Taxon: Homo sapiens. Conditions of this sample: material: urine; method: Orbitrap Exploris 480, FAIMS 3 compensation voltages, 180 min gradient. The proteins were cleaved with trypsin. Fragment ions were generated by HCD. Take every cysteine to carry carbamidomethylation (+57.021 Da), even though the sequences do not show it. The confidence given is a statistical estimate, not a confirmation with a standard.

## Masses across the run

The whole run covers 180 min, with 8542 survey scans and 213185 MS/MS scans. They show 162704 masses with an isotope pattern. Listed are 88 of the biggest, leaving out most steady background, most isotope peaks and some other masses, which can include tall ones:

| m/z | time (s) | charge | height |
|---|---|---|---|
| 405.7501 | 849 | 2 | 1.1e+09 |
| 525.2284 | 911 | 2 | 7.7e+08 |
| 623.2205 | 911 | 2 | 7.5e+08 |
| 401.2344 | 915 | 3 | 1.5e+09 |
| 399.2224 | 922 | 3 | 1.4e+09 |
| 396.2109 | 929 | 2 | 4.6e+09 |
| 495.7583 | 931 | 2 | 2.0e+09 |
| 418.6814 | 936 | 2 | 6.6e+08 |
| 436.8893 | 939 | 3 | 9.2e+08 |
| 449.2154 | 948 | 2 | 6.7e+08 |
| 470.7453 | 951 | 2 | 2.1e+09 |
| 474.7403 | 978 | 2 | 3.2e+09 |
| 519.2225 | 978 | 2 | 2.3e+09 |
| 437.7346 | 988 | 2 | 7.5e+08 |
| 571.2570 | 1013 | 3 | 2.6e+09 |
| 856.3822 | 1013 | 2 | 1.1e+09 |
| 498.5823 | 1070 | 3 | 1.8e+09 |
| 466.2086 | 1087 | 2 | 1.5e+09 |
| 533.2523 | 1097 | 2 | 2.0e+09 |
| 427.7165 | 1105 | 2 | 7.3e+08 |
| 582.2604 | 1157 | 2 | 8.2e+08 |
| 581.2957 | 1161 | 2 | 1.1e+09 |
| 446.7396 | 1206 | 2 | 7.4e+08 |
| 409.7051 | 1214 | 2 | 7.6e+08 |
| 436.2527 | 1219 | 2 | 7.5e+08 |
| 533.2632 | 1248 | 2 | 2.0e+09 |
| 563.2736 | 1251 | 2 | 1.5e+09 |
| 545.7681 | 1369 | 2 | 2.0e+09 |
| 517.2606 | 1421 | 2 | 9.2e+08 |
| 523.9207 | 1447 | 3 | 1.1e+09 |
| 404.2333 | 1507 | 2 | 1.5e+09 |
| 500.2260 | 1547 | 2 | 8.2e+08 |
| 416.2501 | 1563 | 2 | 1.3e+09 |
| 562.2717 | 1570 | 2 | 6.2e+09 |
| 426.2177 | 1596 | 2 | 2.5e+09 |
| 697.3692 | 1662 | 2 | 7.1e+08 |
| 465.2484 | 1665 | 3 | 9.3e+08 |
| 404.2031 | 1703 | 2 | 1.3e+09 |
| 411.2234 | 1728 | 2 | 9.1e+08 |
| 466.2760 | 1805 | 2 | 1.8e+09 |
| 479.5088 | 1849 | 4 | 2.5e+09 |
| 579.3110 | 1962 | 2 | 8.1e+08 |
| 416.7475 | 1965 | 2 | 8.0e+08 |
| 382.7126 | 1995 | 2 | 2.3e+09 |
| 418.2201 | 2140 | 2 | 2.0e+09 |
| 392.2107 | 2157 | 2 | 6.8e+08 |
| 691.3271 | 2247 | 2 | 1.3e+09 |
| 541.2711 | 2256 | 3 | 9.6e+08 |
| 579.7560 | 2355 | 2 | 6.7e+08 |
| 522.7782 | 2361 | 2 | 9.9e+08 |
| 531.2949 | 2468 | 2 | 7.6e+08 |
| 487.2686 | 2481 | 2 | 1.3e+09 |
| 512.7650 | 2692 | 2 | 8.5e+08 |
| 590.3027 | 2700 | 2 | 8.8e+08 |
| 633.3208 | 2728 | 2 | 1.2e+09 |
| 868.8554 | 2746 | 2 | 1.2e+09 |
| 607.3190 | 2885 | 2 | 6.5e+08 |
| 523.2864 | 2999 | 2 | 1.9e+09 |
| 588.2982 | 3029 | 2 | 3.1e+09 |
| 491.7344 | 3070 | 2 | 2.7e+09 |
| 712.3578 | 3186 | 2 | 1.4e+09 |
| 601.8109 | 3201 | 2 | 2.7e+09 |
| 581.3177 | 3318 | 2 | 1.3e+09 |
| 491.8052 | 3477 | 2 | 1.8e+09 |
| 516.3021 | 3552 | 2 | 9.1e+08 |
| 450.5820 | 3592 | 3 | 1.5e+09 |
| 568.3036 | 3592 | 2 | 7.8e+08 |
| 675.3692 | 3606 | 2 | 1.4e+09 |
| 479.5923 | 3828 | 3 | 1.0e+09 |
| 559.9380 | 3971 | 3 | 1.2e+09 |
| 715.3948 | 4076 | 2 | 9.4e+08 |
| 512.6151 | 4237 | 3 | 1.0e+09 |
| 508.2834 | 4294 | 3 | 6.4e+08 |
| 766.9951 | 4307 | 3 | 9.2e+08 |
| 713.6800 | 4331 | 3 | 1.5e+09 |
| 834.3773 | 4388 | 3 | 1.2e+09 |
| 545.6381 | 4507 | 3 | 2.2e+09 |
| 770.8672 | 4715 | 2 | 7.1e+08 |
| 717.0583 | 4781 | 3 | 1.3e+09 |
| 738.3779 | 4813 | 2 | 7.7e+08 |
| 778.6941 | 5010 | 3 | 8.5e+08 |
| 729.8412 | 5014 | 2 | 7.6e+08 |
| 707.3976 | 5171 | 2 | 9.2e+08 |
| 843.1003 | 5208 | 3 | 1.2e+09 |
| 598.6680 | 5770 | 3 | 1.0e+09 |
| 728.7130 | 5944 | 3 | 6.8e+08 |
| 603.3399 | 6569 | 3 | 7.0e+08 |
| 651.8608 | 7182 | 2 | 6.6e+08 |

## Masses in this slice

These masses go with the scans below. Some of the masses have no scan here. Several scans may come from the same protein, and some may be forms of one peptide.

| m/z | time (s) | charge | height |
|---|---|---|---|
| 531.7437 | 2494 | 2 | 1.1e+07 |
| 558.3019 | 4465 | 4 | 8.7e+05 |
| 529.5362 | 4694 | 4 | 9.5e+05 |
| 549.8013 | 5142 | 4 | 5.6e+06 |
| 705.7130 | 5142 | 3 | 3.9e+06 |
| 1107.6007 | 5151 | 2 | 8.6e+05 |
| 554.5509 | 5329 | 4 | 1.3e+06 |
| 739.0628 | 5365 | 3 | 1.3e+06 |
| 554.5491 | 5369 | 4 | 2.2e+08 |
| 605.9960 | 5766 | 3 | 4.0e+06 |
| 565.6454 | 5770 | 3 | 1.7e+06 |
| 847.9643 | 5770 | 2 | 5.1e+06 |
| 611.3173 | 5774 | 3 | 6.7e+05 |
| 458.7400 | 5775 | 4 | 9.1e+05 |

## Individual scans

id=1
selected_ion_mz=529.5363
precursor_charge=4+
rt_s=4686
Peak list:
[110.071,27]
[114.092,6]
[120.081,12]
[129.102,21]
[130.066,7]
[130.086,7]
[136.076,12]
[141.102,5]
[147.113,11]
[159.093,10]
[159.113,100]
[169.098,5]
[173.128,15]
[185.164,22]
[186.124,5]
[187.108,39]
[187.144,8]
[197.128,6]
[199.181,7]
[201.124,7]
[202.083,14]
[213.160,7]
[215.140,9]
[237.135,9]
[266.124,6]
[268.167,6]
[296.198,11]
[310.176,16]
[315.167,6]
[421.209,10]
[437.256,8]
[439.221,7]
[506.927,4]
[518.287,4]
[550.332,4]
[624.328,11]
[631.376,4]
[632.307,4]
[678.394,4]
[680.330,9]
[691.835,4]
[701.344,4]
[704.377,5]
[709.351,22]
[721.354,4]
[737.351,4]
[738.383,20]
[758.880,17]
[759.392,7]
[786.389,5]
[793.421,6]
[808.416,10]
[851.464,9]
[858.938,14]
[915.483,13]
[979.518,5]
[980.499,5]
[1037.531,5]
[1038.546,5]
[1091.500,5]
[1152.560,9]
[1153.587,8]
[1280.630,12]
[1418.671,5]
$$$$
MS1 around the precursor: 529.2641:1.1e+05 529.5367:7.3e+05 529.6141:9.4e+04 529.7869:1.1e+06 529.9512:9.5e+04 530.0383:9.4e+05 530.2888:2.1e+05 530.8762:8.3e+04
Potential peptides:
- VSVLTVVHQDWLNGKEYK (prob. 99%)
Source protein: Immunoglobulin heavy constant gamma 2 (IGHG2, P01859)
Assigned peaks: H immonium = 110.07, y1-H2O = 129.10, y1-NH3 = 130.09, Y immonium = 136.08, y1 = 147.11, W immonium = 159.09, a2 = 159.11, b2-H2O = 169.10, internal TV-CO = 173.13, internal VL-CO = 185.16, internal GK = 186.12, b2 = 187.11, internal LT-CO = 187.14, internal LT-H2O = 197.13, internal TV = 201.12, internal VL = 213.16, internal LT = 215.14, internal VH = 237.14, internal HQ = 266.12, b3-H2O = 268.17, y2 = 310.18, internal GKE = 315.17, y3-H2O = 421.21, y3 = 439.22, y5 = 624.33, y10-NH3++ = 632.31, y11++ = 709.35, y6-NH3 = 721.35, y6 = 738.38, y12++ = 758.88, y13++ = 808.42, y7 = 851.46, y14++ = 858.94, y15++ = 915.48, y8 = 1037.53, y9 = 1152.56, y10 = 1280.63

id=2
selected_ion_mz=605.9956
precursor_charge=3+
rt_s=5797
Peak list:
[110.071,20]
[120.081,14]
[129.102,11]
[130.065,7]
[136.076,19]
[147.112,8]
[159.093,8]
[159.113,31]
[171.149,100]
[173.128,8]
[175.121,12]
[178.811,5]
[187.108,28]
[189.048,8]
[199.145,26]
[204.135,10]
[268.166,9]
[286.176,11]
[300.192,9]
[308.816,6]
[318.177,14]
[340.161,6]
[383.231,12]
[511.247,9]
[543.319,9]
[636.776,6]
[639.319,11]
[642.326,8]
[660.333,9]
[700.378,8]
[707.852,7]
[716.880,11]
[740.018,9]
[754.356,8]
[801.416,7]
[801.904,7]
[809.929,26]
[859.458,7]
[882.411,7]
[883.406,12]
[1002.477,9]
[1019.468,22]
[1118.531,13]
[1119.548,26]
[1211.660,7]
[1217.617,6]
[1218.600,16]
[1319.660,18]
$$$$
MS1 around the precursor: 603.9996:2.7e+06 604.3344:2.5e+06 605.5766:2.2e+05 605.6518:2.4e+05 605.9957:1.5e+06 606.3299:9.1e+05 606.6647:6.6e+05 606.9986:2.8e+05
Potential peptides:
- VVSVLTVVHQDWLNGK with a sodium ion in place of a proton (+21.982 Da) (unlocalised) (prob. 90%)
Source protein: Immunoglobulin heavy constant gamma 2 (IGHG2, P01859)
Assigned peaks: H immonium = 110.07, y1-H2O = 129.10, y1 = 147.11, W immonium = 159.09, a2 = 171.15, y2-NH3 = 187.11, b2 = 199.15, y2 = 204.14, b3-H2O = 268.17, b3 = 286.18, internal SVL = 300.19, y3 = 318.18, y12-NH3++ = 707.85, y6 = 754.36, y7 = 882.41, y8 = 1019.47, y9 = 1118.53, y10 = 1217.62

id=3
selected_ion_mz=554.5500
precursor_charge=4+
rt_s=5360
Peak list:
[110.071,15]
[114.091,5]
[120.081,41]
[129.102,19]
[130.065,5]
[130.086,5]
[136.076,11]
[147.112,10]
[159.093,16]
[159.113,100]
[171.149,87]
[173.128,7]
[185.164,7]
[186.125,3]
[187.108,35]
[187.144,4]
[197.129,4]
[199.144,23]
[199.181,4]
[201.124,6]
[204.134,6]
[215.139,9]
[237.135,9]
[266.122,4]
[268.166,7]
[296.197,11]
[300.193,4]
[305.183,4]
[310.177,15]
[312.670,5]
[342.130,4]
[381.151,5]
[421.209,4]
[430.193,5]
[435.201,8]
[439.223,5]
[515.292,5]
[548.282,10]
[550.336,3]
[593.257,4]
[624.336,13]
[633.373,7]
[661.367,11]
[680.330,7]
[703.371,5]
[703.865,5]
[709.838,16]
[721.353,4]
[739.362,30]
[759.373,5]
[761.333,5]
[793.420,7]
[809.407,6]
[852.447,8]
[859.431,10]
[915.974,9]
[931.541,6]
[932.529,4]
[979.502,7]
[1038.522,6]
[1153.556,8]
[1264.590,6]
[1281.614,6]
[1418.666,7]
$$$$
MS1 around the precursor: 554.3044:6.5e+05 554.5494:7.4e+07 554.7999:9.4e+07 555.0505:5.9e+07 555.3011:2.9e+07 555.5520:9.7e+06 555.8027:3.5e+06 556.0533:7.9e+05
Against scan 1, this peptide measures about 100.05 Da heavier. Recurring here: scan 1's y1, y2, y3 and y5. Shifted by that mass, divided by the ion's charge: that scan's y11++ to 759.37 (y12++ here).
Potential peptides:
- VVSVLTVVHQDWLN[Deamidated]GKEYK (prob. 99%)
Source protein: Immunoglobulin heavy constant gamma 2 (IGHG2, P01859)
Assigned peaks: H immonium = 110.07, y1-H2O = 129.10, y1-NH3 = 130.09, Y immonium = 136.08, y1 = 147.11, W immonium = 159.09, internal VS-CO = 159.11, a2 = 171.15, internal TV-CO = 173.13, internal GK = 186.13, internal VS = 187.11, internal LT-CO = 187.14, internal LT-H2O = 197.13, b2 = 199.14, internal TV = 201.12, internal LT = 215.14, internal VH = 237.14, internal HQ = 266.12, b3-H2O = 268.17, internal SVL = 300.19, y2 = 310.18, y5++ = 312.67, internal HQD = 381.15, y3-H2O = 421.21, internal N[Deamidated]GKE = 430.19, y3 = 439.22, y5 = 624.34, y11++ = 709.84, y6-H2O = 721.35, y6 = 739.36, y12++ = 759.37, y7 = 852.45, y14++ = 859.43, y15++ = 915.97, y8 = 1038.52, y9 = 1153.56, y10-NH3 = 1264.59, y10 = 1281.61, y11 = 1418.67

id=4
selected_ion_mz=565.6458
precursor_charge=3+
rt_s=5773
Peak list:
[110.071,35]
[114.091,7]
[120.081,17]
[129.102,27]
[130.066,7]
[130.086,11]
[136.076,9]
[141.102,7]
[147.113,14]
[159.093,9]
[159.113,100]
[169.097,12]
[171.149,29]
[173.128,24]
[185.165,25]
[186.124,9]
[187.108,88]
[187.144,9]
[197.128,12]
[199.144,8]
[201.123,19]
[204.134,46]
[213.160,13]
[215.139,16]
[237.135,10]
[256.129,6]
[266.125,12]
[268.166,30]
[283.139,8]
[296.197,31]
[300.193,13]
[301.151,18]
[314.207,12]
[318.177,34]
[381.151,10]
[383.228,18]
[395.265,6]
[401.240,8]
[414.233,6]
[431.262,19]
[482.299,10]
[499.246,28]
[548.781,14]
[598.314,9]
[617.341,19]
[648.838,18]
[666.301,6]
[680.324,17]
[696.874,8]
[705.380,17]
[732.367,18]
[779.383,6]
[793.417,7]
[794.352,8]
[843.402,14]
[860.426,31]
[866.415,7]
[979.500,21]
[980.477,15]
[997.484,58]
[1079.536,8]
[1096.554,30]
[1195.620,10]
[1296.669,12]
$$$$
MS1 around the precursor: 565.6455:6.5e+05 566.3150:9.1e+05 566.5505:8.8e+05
Compared with scan 1, the neutral mass is about 420.20 Da lighter. The peaks in common include scan 1's b2 and y1. Moved by the same mass: scan 1's y5 to 204.13 (y2 here), y6 to 318.18 (y3 here), y7 to 431.26 (y4 here), y8 to 617.34 (y5 here), y9 to 732.37 (y6 here).
Potential peptides:
- VSVLTVVHQDWLNGK (prob. 99%)
Source protein: Immunoglobulin heavy constant gamma 2 (IGHG2, P01859)
Assigned peaks: H immonium = 110.07, y1-H2O = 129.10, y1-NH3 = 130.09, y1 = 147.11, W immonium = 159.09, a2 = 159.11, b2-H2O = 169.10, internal VV-CO = 171.15, internal TV-CO = 173.13, internal VL-CO = 185.17, y2-H2O = 186.12, b2 = 187.11, internal LT-CO = 187.14, internal LT-H2O = 197.13, internal VV = 199.14, internal TV = 201.12, y2 = 204.13, internal VL = 213.16, internal LT = 215.14, internal VH = 237.14, internal HQ = 266.13, b3-H2O = 268.17, internal VLT-H2O = 296.20, internal SVL = 300.19, y3-NH3 = 301.15, internal VLT = 314.21, y3 = 318.18, internal HQD = 381.15, internal SVLT = 401.24, y4-NH3 = 414.23, y4 = 431.26, b5-H2O = 482.30, y8++ = 499.25, y9++ = 548.78, y10++ = 598.31, y5 = 617.34, y11++ = 648.84, y12-NH3++ = 696.87, y12++ = 705.38, y6 = 732.37, y7-NH3 = 843.40, y7 = 860.43, y8 = 997.48, y9-NH3 = 1079.54, y9 = 1096.55, y10 = 1195.62, y11 = 1296.67

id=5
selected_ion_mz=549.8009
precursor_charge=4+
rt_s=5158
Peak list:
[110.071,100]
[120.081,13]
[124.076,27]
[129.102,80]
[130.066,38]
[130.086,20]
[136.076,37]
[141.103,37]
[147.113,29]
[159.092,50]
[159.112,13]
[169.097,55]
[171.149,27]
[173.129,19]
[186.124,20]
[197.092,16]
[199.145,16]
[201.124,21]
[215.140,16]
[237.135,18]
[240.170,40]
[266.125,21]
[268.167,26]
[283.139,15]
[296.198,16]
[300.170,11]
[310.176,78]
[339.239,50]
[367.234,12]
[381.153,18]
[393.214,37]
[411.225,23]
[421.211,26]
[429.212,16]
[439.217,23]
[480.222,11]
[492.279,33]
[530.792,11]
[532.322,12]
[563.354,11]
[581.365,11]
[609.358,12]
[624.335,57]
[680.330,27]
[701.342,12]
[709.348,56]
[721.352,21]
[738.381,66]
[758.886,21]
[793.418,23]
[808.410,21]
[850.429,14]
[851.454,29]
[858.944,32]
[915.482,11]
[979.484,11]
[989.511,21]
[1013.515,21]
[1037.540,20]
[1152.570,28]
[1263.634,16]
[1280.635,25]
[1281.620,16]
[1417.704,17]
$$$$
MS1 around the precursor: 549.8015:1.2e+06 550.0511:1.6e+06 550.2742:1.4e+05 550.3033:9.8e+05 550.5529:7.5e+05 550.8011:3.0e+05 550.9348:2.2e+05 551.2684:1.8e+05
Compared with scan 3, the neutral mass is about 19.00 Da lighter. The peaks in common include scan 3's b2, y1, y2, y3 and y5.
Potential peptides:
- VVS[Dehydrated]VLTVVHQDWLNGKEYK (prob. 85%)
- something unlisted (prob. 15%)
Source protein: Immunoglobulin heavy constant gamma 2 (IGHG2, P01859)
Assigned peaks: H immonium = 110.07, y1-H2O = 129.10, y1-NH3 = 130.09, Y immonium = 136.08, internal VS[Dehydrated]-CO = 141.10, y1 = 147.11, W immonium = 159.09, internal VS[Dehydrated] = 169.10, a2 = 171.15, internal TV-CO = 173.13, internal GK = 186.12, b2 = 199.15, internal TV = 201.12, internal LT = 215.14, internal VH = 237.14, a3 = 240.17, internal HQ = 266.13, b3 = 268.17, internal WL = 300.17, y2 = 310.18, a4 = 339.24, b4 = 367.23, internal HQD = 381.15, y3-H2O = 421.21, internal NGKE = 429.21, y3 = 439.22, internal VHQD = 480.22, b6-H2O = 563.35, b6 = 581.37, y5 = 624.34, y11++ = 709.35, y6-NH3 = 721.35, y6 = 738.38, y12++ = 758.89, y13++ = 808.41, y14-NH3++ = 850.43, y7 = 851.45, y14++ = 858.94, y15++ = 915.48, y8 = 1037.54, y9 = 1152.57, y10 = 1280.64, y11 = 1417.70

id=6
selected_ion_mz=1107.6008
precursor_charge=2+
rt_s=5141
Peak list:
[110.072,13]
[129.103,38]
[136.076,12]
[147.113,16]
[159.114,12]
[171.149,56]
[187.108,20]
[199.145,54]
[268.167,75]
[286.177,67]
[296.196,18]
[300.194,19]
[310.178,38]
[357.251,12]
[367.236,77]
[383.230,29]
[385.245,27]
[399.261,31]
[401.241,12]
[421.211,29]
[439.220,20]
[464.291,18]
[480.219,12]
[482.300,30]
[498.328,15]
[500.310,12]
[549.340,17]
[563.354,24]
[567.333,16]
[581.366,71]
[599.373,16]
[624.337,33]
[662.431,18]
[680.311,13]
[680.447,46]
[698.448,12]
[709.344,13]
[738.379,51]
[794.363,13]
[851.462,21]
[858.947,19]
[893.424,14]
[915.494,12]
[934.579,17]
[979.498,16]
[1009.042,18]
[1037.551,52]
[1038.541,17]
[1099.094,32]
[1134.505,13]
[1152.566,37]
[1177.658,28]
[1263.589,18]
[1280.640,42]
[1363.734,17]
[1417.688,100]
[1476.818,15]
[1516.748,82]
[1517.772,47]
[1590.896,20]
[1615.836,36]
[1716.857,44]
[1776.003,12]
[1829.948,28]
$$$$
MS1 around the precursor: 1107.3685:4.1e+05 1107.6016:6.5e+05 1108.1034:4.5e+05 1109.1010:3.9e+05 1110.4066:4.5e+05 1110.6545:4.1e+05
Relative to scan 3, this peptide measures about 0.98 Da lighter. Recurring here: scan 3's b2, y1, y2, y3 and y5. Shifted by that mass: scan 3's y6 to 738.38, y7 to 851.46, y8 to 1037.55, y9 to 1152.57, y10 to 1280.64.
Potential peptides:
- VVSVLTVVHQDWLNGKEYK (prob. 99%)
Source protein: Immunoglobulin heavy constant gamma 2 (IGHG2, P01859)
Assigned peaks: H immonium = 110.07, y1-H2O = 129.10, Y immonium = 136.08, y1 = 147.11, internal VS-CO = 159.11, a2 = 171.15, internal VS = 187.11, b2 = 199.15, b3-H2O = 268.17, b3 = 286.18, internal SVL = 300.19, y2 = 310.18, a4 = 357.25, b4-H2O = 367.24, b4 = 385.25, internal VSVL = 399.26, internal SVLT = 401.24, y3-H2O = 421.21, y3 = 439.22, internal VHQD = 480.22, b5 = 498.33, b6-H2O = 581.37, b6 = 599.37, y5 = 624.34, b7-H2O = 680.45, b7 = 698.45, y11++ = 709.34, y6 = 738.38, y7 = 851.46, y14++ = 858.95, y15++ = 915.49, b9 = 934.58, y8 = 1037.55, p-NH3++ = 1099.09, y9 = 1152.57, b11 = 1177.66, y10-NH3 = 1263.59, y10 = 1280.64, b12 = 1363.73, y11 = 1417.69, b13 = 1476.82, y12 = 1516.75, y13 = 1615.84, y14 = 1716.86, b16 = 1776.00, y15 = 1829.95

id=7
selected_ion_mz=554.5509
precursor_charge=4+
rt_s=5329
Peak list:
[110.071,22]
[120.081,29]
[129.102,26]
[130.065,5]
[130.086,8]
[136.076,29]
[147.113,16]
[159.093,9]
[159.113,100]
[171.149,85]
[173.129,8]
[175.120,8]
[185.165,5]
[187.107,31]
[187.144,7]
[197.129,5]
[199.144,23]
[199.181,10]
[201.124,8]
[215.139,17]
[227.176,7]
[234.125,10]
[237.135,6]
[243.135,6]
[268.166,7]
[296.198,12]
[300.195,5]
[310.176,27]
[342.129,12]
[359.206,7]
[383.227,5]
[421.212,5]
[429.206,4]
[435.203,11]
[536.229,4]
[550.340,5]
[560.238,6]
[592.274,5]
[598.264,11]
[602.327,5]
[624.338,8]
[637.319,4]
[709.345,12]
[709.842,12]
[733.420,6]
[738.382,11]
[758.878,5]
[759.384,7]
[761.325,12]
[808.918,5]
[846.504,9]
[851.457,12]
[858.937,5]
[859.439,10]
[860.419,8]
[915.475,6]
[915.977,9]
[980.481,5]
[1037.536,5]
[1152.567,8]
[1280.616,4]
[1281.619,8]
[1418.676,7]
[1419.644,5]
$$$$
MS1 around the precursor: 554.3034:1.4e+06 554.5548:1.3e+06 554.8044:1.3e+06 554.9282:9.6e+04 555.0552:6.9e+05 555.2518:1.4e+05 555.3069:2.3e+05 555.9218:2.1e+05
Same precursor as scan 3. A modification may sit on another residue here, which would move the fragments between the two sites. The peaks in common include that scan's y2, y5, y10, y11, y11++, y12++, y14++ and y15++.
Potential peptides:
- VVSVLTVVHQ[Deamidated]DWLNGKEYK (prob. 98%)
Source protein: Immunoglobulin heavy constant gamma 2 (IGHG2, P01859)
Assigned peaks: H immonium = 110.07, y1-H2O = 129.10, y1-NH3 = 130.09, Y immonium = 136.08, y1 = 147.11, W immonium = 159.09, internal VS-CO = 159.11, a2 = 171.15, internal TV-CO = 173.13, internal VS = 187.11, internal LT-CO = 187.14, internal LT-H2O = 197.13, b2 = 199.14, internal TV = 201.12, internal LT = 215.14, internal VH = 237.14, b3-H2O = 268.17, internal SVL = 300.20, y2 = 310.18, y3-H2O = 421.21, y5 = 624.34, y11++ = 709.84, y6 = 738.38, y12++ = 759.38, y13++ = 808.92, y7 = 851.46, y14++ = 859.44, y15++ = 915.98, y8 = 1037.54, y9 = 1152.57, y10 = 1281.62, y11 = 1418.68

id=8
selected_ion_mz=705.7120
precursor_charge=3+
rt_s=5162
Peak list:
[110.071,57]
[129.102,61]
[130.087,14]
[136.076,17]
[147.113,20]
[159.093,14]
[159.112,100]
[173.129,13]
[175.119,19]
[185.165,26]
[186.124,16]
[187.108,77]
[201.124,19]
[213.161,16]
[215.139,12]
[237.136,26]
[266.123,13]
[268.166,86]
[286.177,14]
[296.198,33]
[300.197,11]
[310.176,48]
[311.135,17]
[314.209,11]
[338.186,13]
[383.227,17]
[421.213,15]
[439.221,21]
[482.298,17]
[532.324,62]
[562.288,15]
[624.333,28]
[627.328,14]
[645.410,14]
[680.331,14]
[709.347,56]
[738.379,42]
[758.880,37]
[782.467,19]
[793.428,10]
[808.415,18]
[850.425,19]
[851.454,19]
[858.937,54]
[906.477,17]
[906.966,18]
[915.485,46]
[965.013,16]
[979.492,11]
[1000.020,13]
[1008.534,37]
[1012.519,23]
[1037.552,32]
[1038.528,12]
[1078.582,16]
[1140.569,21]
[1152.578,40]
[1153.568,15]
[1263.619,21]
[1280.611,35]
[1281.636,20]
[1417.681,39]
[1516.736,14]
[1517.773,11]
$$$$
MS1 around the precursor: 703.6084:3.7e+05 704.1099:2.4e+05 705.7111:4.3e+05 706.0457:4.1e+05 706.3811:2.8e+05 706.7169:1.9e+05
The same neutral mass as scan 1, at another charge, but 8 min later. Recurring here: that scan's y8, y9, y10, y11++, y12++, y13++, y14++ and y15++.
Potential peptides:
- VSVLTVVHQDWLNGKEYK (prob. 99%)
Source protein: Immunoglobulin heavy constant gamma 2 (IGHG2, P01859)
Assigned peaks: H immonium = 110.07, y1-H2O = 129.10, y1-NH3 = 130.09, Y immonium = 136.08, y1 = 147.11, W immonium = 159.09, a2 = 159.11, internal TV-CO = 173.13, internal VL-CO = 185.17, internal GK = 186.12, b2 = 187.11, internal TV = 201.12, internal VL = 213.16, internal LT = 215.14, internal VH = 237.14, internal HQ = 266.12, b3-H2O = 268.17, b3 = 286.18, internal VLT-H2O = 296.20, y2 = 310.18, internal VLT = 314.21, y3-H2O = 421.21, y3 = 439.22, b5-H2O = 482.30, y5 = 624.33, y11++ = 709.35, y6 = 738.38, y12++ = 758.88, y13++ = 808.42, y14-NH3++ = 850.43, y7 = 851.45, y14++ = 858.94, y15-H2O++ = 906.48, y15-NH3++ = 906.97, y15++ = 915.49, y16++ = 965.01, y17-NH3++ = 1000.02, y17++ = 1008.53, y8 = 1037.55, b10 = 1078.58, y9 = 1152.58, y10-NH3 = 1263.62, y10 = 1280.61, y11 = 1417.68, y12 = 1516.74

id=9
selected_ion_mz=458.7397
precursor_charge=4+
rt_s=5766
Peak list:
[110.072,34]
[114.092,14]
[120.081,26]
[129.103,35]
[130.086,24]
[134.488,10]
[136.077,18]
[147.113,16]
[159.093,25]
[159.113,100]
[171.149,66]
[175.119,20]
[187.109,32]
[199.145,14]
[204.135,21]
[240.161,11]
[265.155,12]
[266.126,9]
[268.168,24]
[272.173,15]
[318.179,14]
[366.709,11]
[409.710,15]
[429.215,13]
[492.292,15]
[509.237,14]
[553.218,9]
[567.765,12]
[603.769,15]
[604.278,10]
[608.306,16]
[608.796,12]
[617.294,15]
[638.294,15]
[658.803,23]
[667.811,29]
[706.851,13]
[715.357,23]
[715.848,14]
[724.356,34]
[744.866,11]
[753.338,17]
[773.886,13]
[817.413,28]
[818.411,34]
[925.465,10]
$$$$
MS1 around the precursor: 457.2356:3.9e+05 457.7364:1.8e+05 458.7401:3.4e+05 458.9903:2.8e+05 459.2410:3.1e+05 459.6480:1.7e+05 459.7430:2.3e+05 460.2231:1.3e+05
Compared with scan 2, the neutral mass is about 15.96 Da heavier. Shared peaks include scan 2's b2, y1, y2 and y3.
Potential peptides:
- VVSVLTVVHQDWLNGK and a calcium ion in place of two protons (+37.947 Da), position not fixed by the fragments (prob. 90%)
Source protein: Immunoglobulin heavy constant gamma 2 (IGHG2, P01859)
Assigned peaks: H immonium = 110.07, y1-H2O = 129.10, y1-NH3 = 130.09, y1 = 147.11, W immonium = 159.09, a2 = 171.15, y2-NH3 = 187.11, b2 = 199.15, y2 = 204.14, internal HQ = 266.13, b3-H2O = 268.17, y3 = 318.18, y9++ = 567.77, b11++ = 608.31, y10++ = 617.29, y11-H2O++ = 658.80, y11++ = 667.81, y12-H2O++ = 715.36, y12-NH3++ = 715.85, y12++ = 724.36, y13++ = 773.89, y14++ = 817.41

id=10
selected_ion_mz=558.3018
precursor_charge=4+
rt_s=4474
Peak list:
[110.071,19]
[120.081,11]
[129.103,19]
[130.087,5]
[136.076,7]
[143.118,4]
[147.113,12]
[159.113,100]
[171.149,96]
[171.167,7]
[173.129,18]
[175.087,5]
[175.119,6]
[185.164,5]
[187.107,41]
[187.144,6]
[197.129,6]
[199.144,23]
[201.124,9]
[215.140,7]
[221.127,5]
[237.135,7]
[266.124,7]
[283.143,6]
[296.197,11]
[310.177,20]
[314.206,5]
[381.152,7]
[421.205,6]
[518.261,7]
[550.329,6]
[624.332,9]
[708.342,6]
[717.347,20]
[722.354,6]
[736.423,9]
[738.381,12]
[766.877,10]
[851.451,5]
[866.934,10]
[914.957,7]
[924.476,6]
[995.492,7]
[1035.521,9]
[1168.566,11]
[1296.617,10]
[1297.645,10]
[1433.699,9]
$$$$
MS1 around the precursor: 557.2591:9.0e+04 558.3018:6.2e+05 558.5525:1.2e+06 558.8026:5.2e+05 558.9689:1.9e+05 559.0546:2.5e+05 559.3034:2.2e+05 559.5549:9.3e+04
Compared with scan 6, the neutral mass is about 15.99 Da heavier. The peaks in common include scan 6's b2, y1, y2, y5, y6 and y7. Moved by the same mass, divided by the ion's charge: scan 6's y9 to 1168.57, y10 to 1296.62, y11 to 1433.70, y11++ to 717.35, y14++ to 866.93.
Potential peptides:
- VVSVLTVVHQDW[Oxidation]LNGKEYK (prob. 75%)
- something unlisted (prob. 25%)
Source protein: Immunoglobulin heavy constant gamma 2 (IGHG2, P01859), if the peptide is right
Assigned peaks: H immonium = 110.07, y1-H2O = 129.10, y1-NH3 = 130.09, Y immonium = 136.08, y1 = 147.11, internal VS-CO = 159.11, a2 = 171.15, internal TV-CO = 173.13, internal VS = 187.11, internal LT-CO = 187.14, internal LT-H2O = 197.13, b2 = 199.14, internal TV = 201.12, internal LT = 215.14, internal VH = 237.14, internal HQ = 266.12, internal VLT-H2O = 296.20, y2 = 310.18, internal VLT = 314.21, internal HQD = 381.15, y3-H2O = 421.21, y8-H2O++ = 518.26, y5 = 624.33, y11-H2O++ = 708.34, y11++ = 717.35, y6 = 738.38, y12++ = 766.88, y7 = 851.45, y14++ = 866.93, y15-NH3++ = 914.96, y8-H2O = 1035.52, y9 = 1168.57, y10 = 1296.62, y11 = 1433.70

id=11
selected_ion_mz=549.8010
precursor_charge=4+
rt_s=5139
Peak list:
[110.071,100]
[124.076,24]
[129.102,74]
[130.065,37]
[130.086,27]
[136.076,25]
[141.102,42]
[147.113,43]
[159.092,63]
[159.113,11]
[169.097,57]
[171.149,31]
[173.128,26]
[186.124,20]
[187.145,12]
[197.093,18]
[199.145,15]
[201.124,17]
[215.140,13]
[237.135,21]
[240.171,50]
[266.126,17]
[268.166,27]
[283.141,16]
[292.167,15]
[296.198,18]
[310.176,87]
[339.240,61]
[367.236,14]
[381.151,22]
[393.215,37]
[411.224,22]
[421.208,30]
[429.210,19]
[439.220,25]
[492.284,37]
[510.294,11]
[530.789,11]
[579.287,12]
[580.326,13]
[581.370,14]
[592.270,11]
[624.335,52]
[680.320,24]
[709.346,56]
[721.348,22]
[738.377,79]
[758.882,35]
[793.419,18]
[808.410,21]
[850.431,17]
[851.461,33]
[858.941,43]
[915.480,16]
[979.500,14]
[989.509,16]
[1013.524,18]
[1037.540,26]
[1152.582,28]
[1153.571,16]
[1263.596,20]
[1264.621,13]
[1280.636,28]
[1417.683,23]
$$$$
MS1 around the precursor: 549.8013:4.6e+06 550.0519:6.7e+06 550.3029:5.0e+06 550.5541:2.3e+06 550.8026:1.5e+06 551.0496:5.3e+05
Same precursor as scan 5 and at about the same time. Shared peaks include scan 5's y9, y10, y11, y11++, y12++, y13++, y14++ and y15++.
Potential peptides:
- VVS[Dehydrated]VLTVVHQDWLNGKEYK (prob. 85%)
- something unlisted (prob. 15%)
Source protein: Immunoglobulin heavy constant gamma 2 (IGHG2, P01859)
Assigned peaks: H immonium = 110.07, y1-H2O = 129.10, y1-NH3 = 130.09, Y immonium = 136.08, internal VS[Dehydrated]-CO = 141.10, y1 = 147.11, W immonium = 159.09, internal VS[Dehydrated] = 169.10, a2 = 171.15, internal TV-CO = 173.13, internal GK = 186.12, internal LT-CO = 187.15, b2 = 199.15, internal TV = 201.12, internal LT = 215.14, internal VH = 237.14, a3 = 240.17, internal HQ = 266.13, b3 = 268.17, y2-H2O = 292.17, y2 = 310.18, a4 = 339.24, b4 = 367.24, internal HQD = 381.15, y3-H2O = 421.21, internal NGKE = 429.21, y3 = 439.22, b11++ = 580.33, b6 = 581.37, y5 = 624.34, y11++ = 709.35, y6-NH3 = 721.35, y6 = 738.38, y12++ = 758.88, y13++ = 808.41, y14-NH3++ = 850.43, y7 = 851.46, y14++ = 858.94, y15++ = 915.48, y8 = 1037.54, y9 = 1152.58, y10-NH3 = 1263.60, y10 = 1280.64, y11 = 1417.68

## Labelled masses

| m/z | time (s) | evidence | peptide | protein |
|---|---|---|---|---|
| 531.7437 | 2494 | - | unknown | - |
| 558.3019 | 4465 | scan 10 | VVSVLTVVHQDW[Oxidation]LNGKEYK (uncertain) | IGHG2, if the peptide is right |
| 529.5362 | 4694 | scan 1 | VSVLTVVHQDWLNGKEYK | IGHG2 |
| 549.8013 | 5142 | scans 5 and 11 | VVS[Dehydrated]VLTVVHQDWLNGKEYK | IGHG2 |
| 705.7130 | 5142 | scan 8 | VSVLTVVHQDWLNGKEYK | IGHG2 |
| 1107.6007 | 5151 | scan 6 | VVSVLTVVHQDWLNGKEYK | IGHG2 |
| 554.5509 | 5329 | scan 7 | VVSVLTVVHQ[Deamidated]DWLNGKEYK | IGHG2 |
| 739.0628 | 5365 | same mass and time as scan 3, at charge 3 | VVSVLTVVHQDWLN[Deamidated]GKEYK | IGHG2 |
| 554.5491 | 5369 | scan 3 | VVSVLTVVHQDWLN[Deamidated]GKEYK | IGHG2 |
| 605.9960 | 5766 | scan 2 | VVSVLTVVHQDWLNGK and a sodium ion in place of a proton (+21.982 Da), position not fixed by the fragments | IGHG2 |
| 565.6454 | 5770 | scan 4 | VSVLTVVHQDWLNGK | IGHG2 |
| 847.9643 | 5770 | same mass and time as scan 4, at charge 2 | VSVLTVVHQDWLNGK | IGHG2 |
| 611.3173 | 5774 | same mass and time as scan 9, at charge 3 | VVSVLTVVHQDWLNGK and a calcium ion in place of two protons (+37.947 Da), position not fixed by the fragments | IGHG2 |
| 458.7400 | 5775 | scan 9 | VVSVLTVVHQDWLNGK plus a calcium ion in place of two protons (+37.947 Da), site not determined | IGHG2 |

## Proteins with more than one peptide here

- Scans 1, 2, 3, 4, 5, 6, 7, 8, 9 and 11: 4 peptides of Immunoglobulin heavy constant gamma 2 (IGHG2, P01859). These scans cover residues 181-199 of its 395 residues. Scan 10 may belong here too.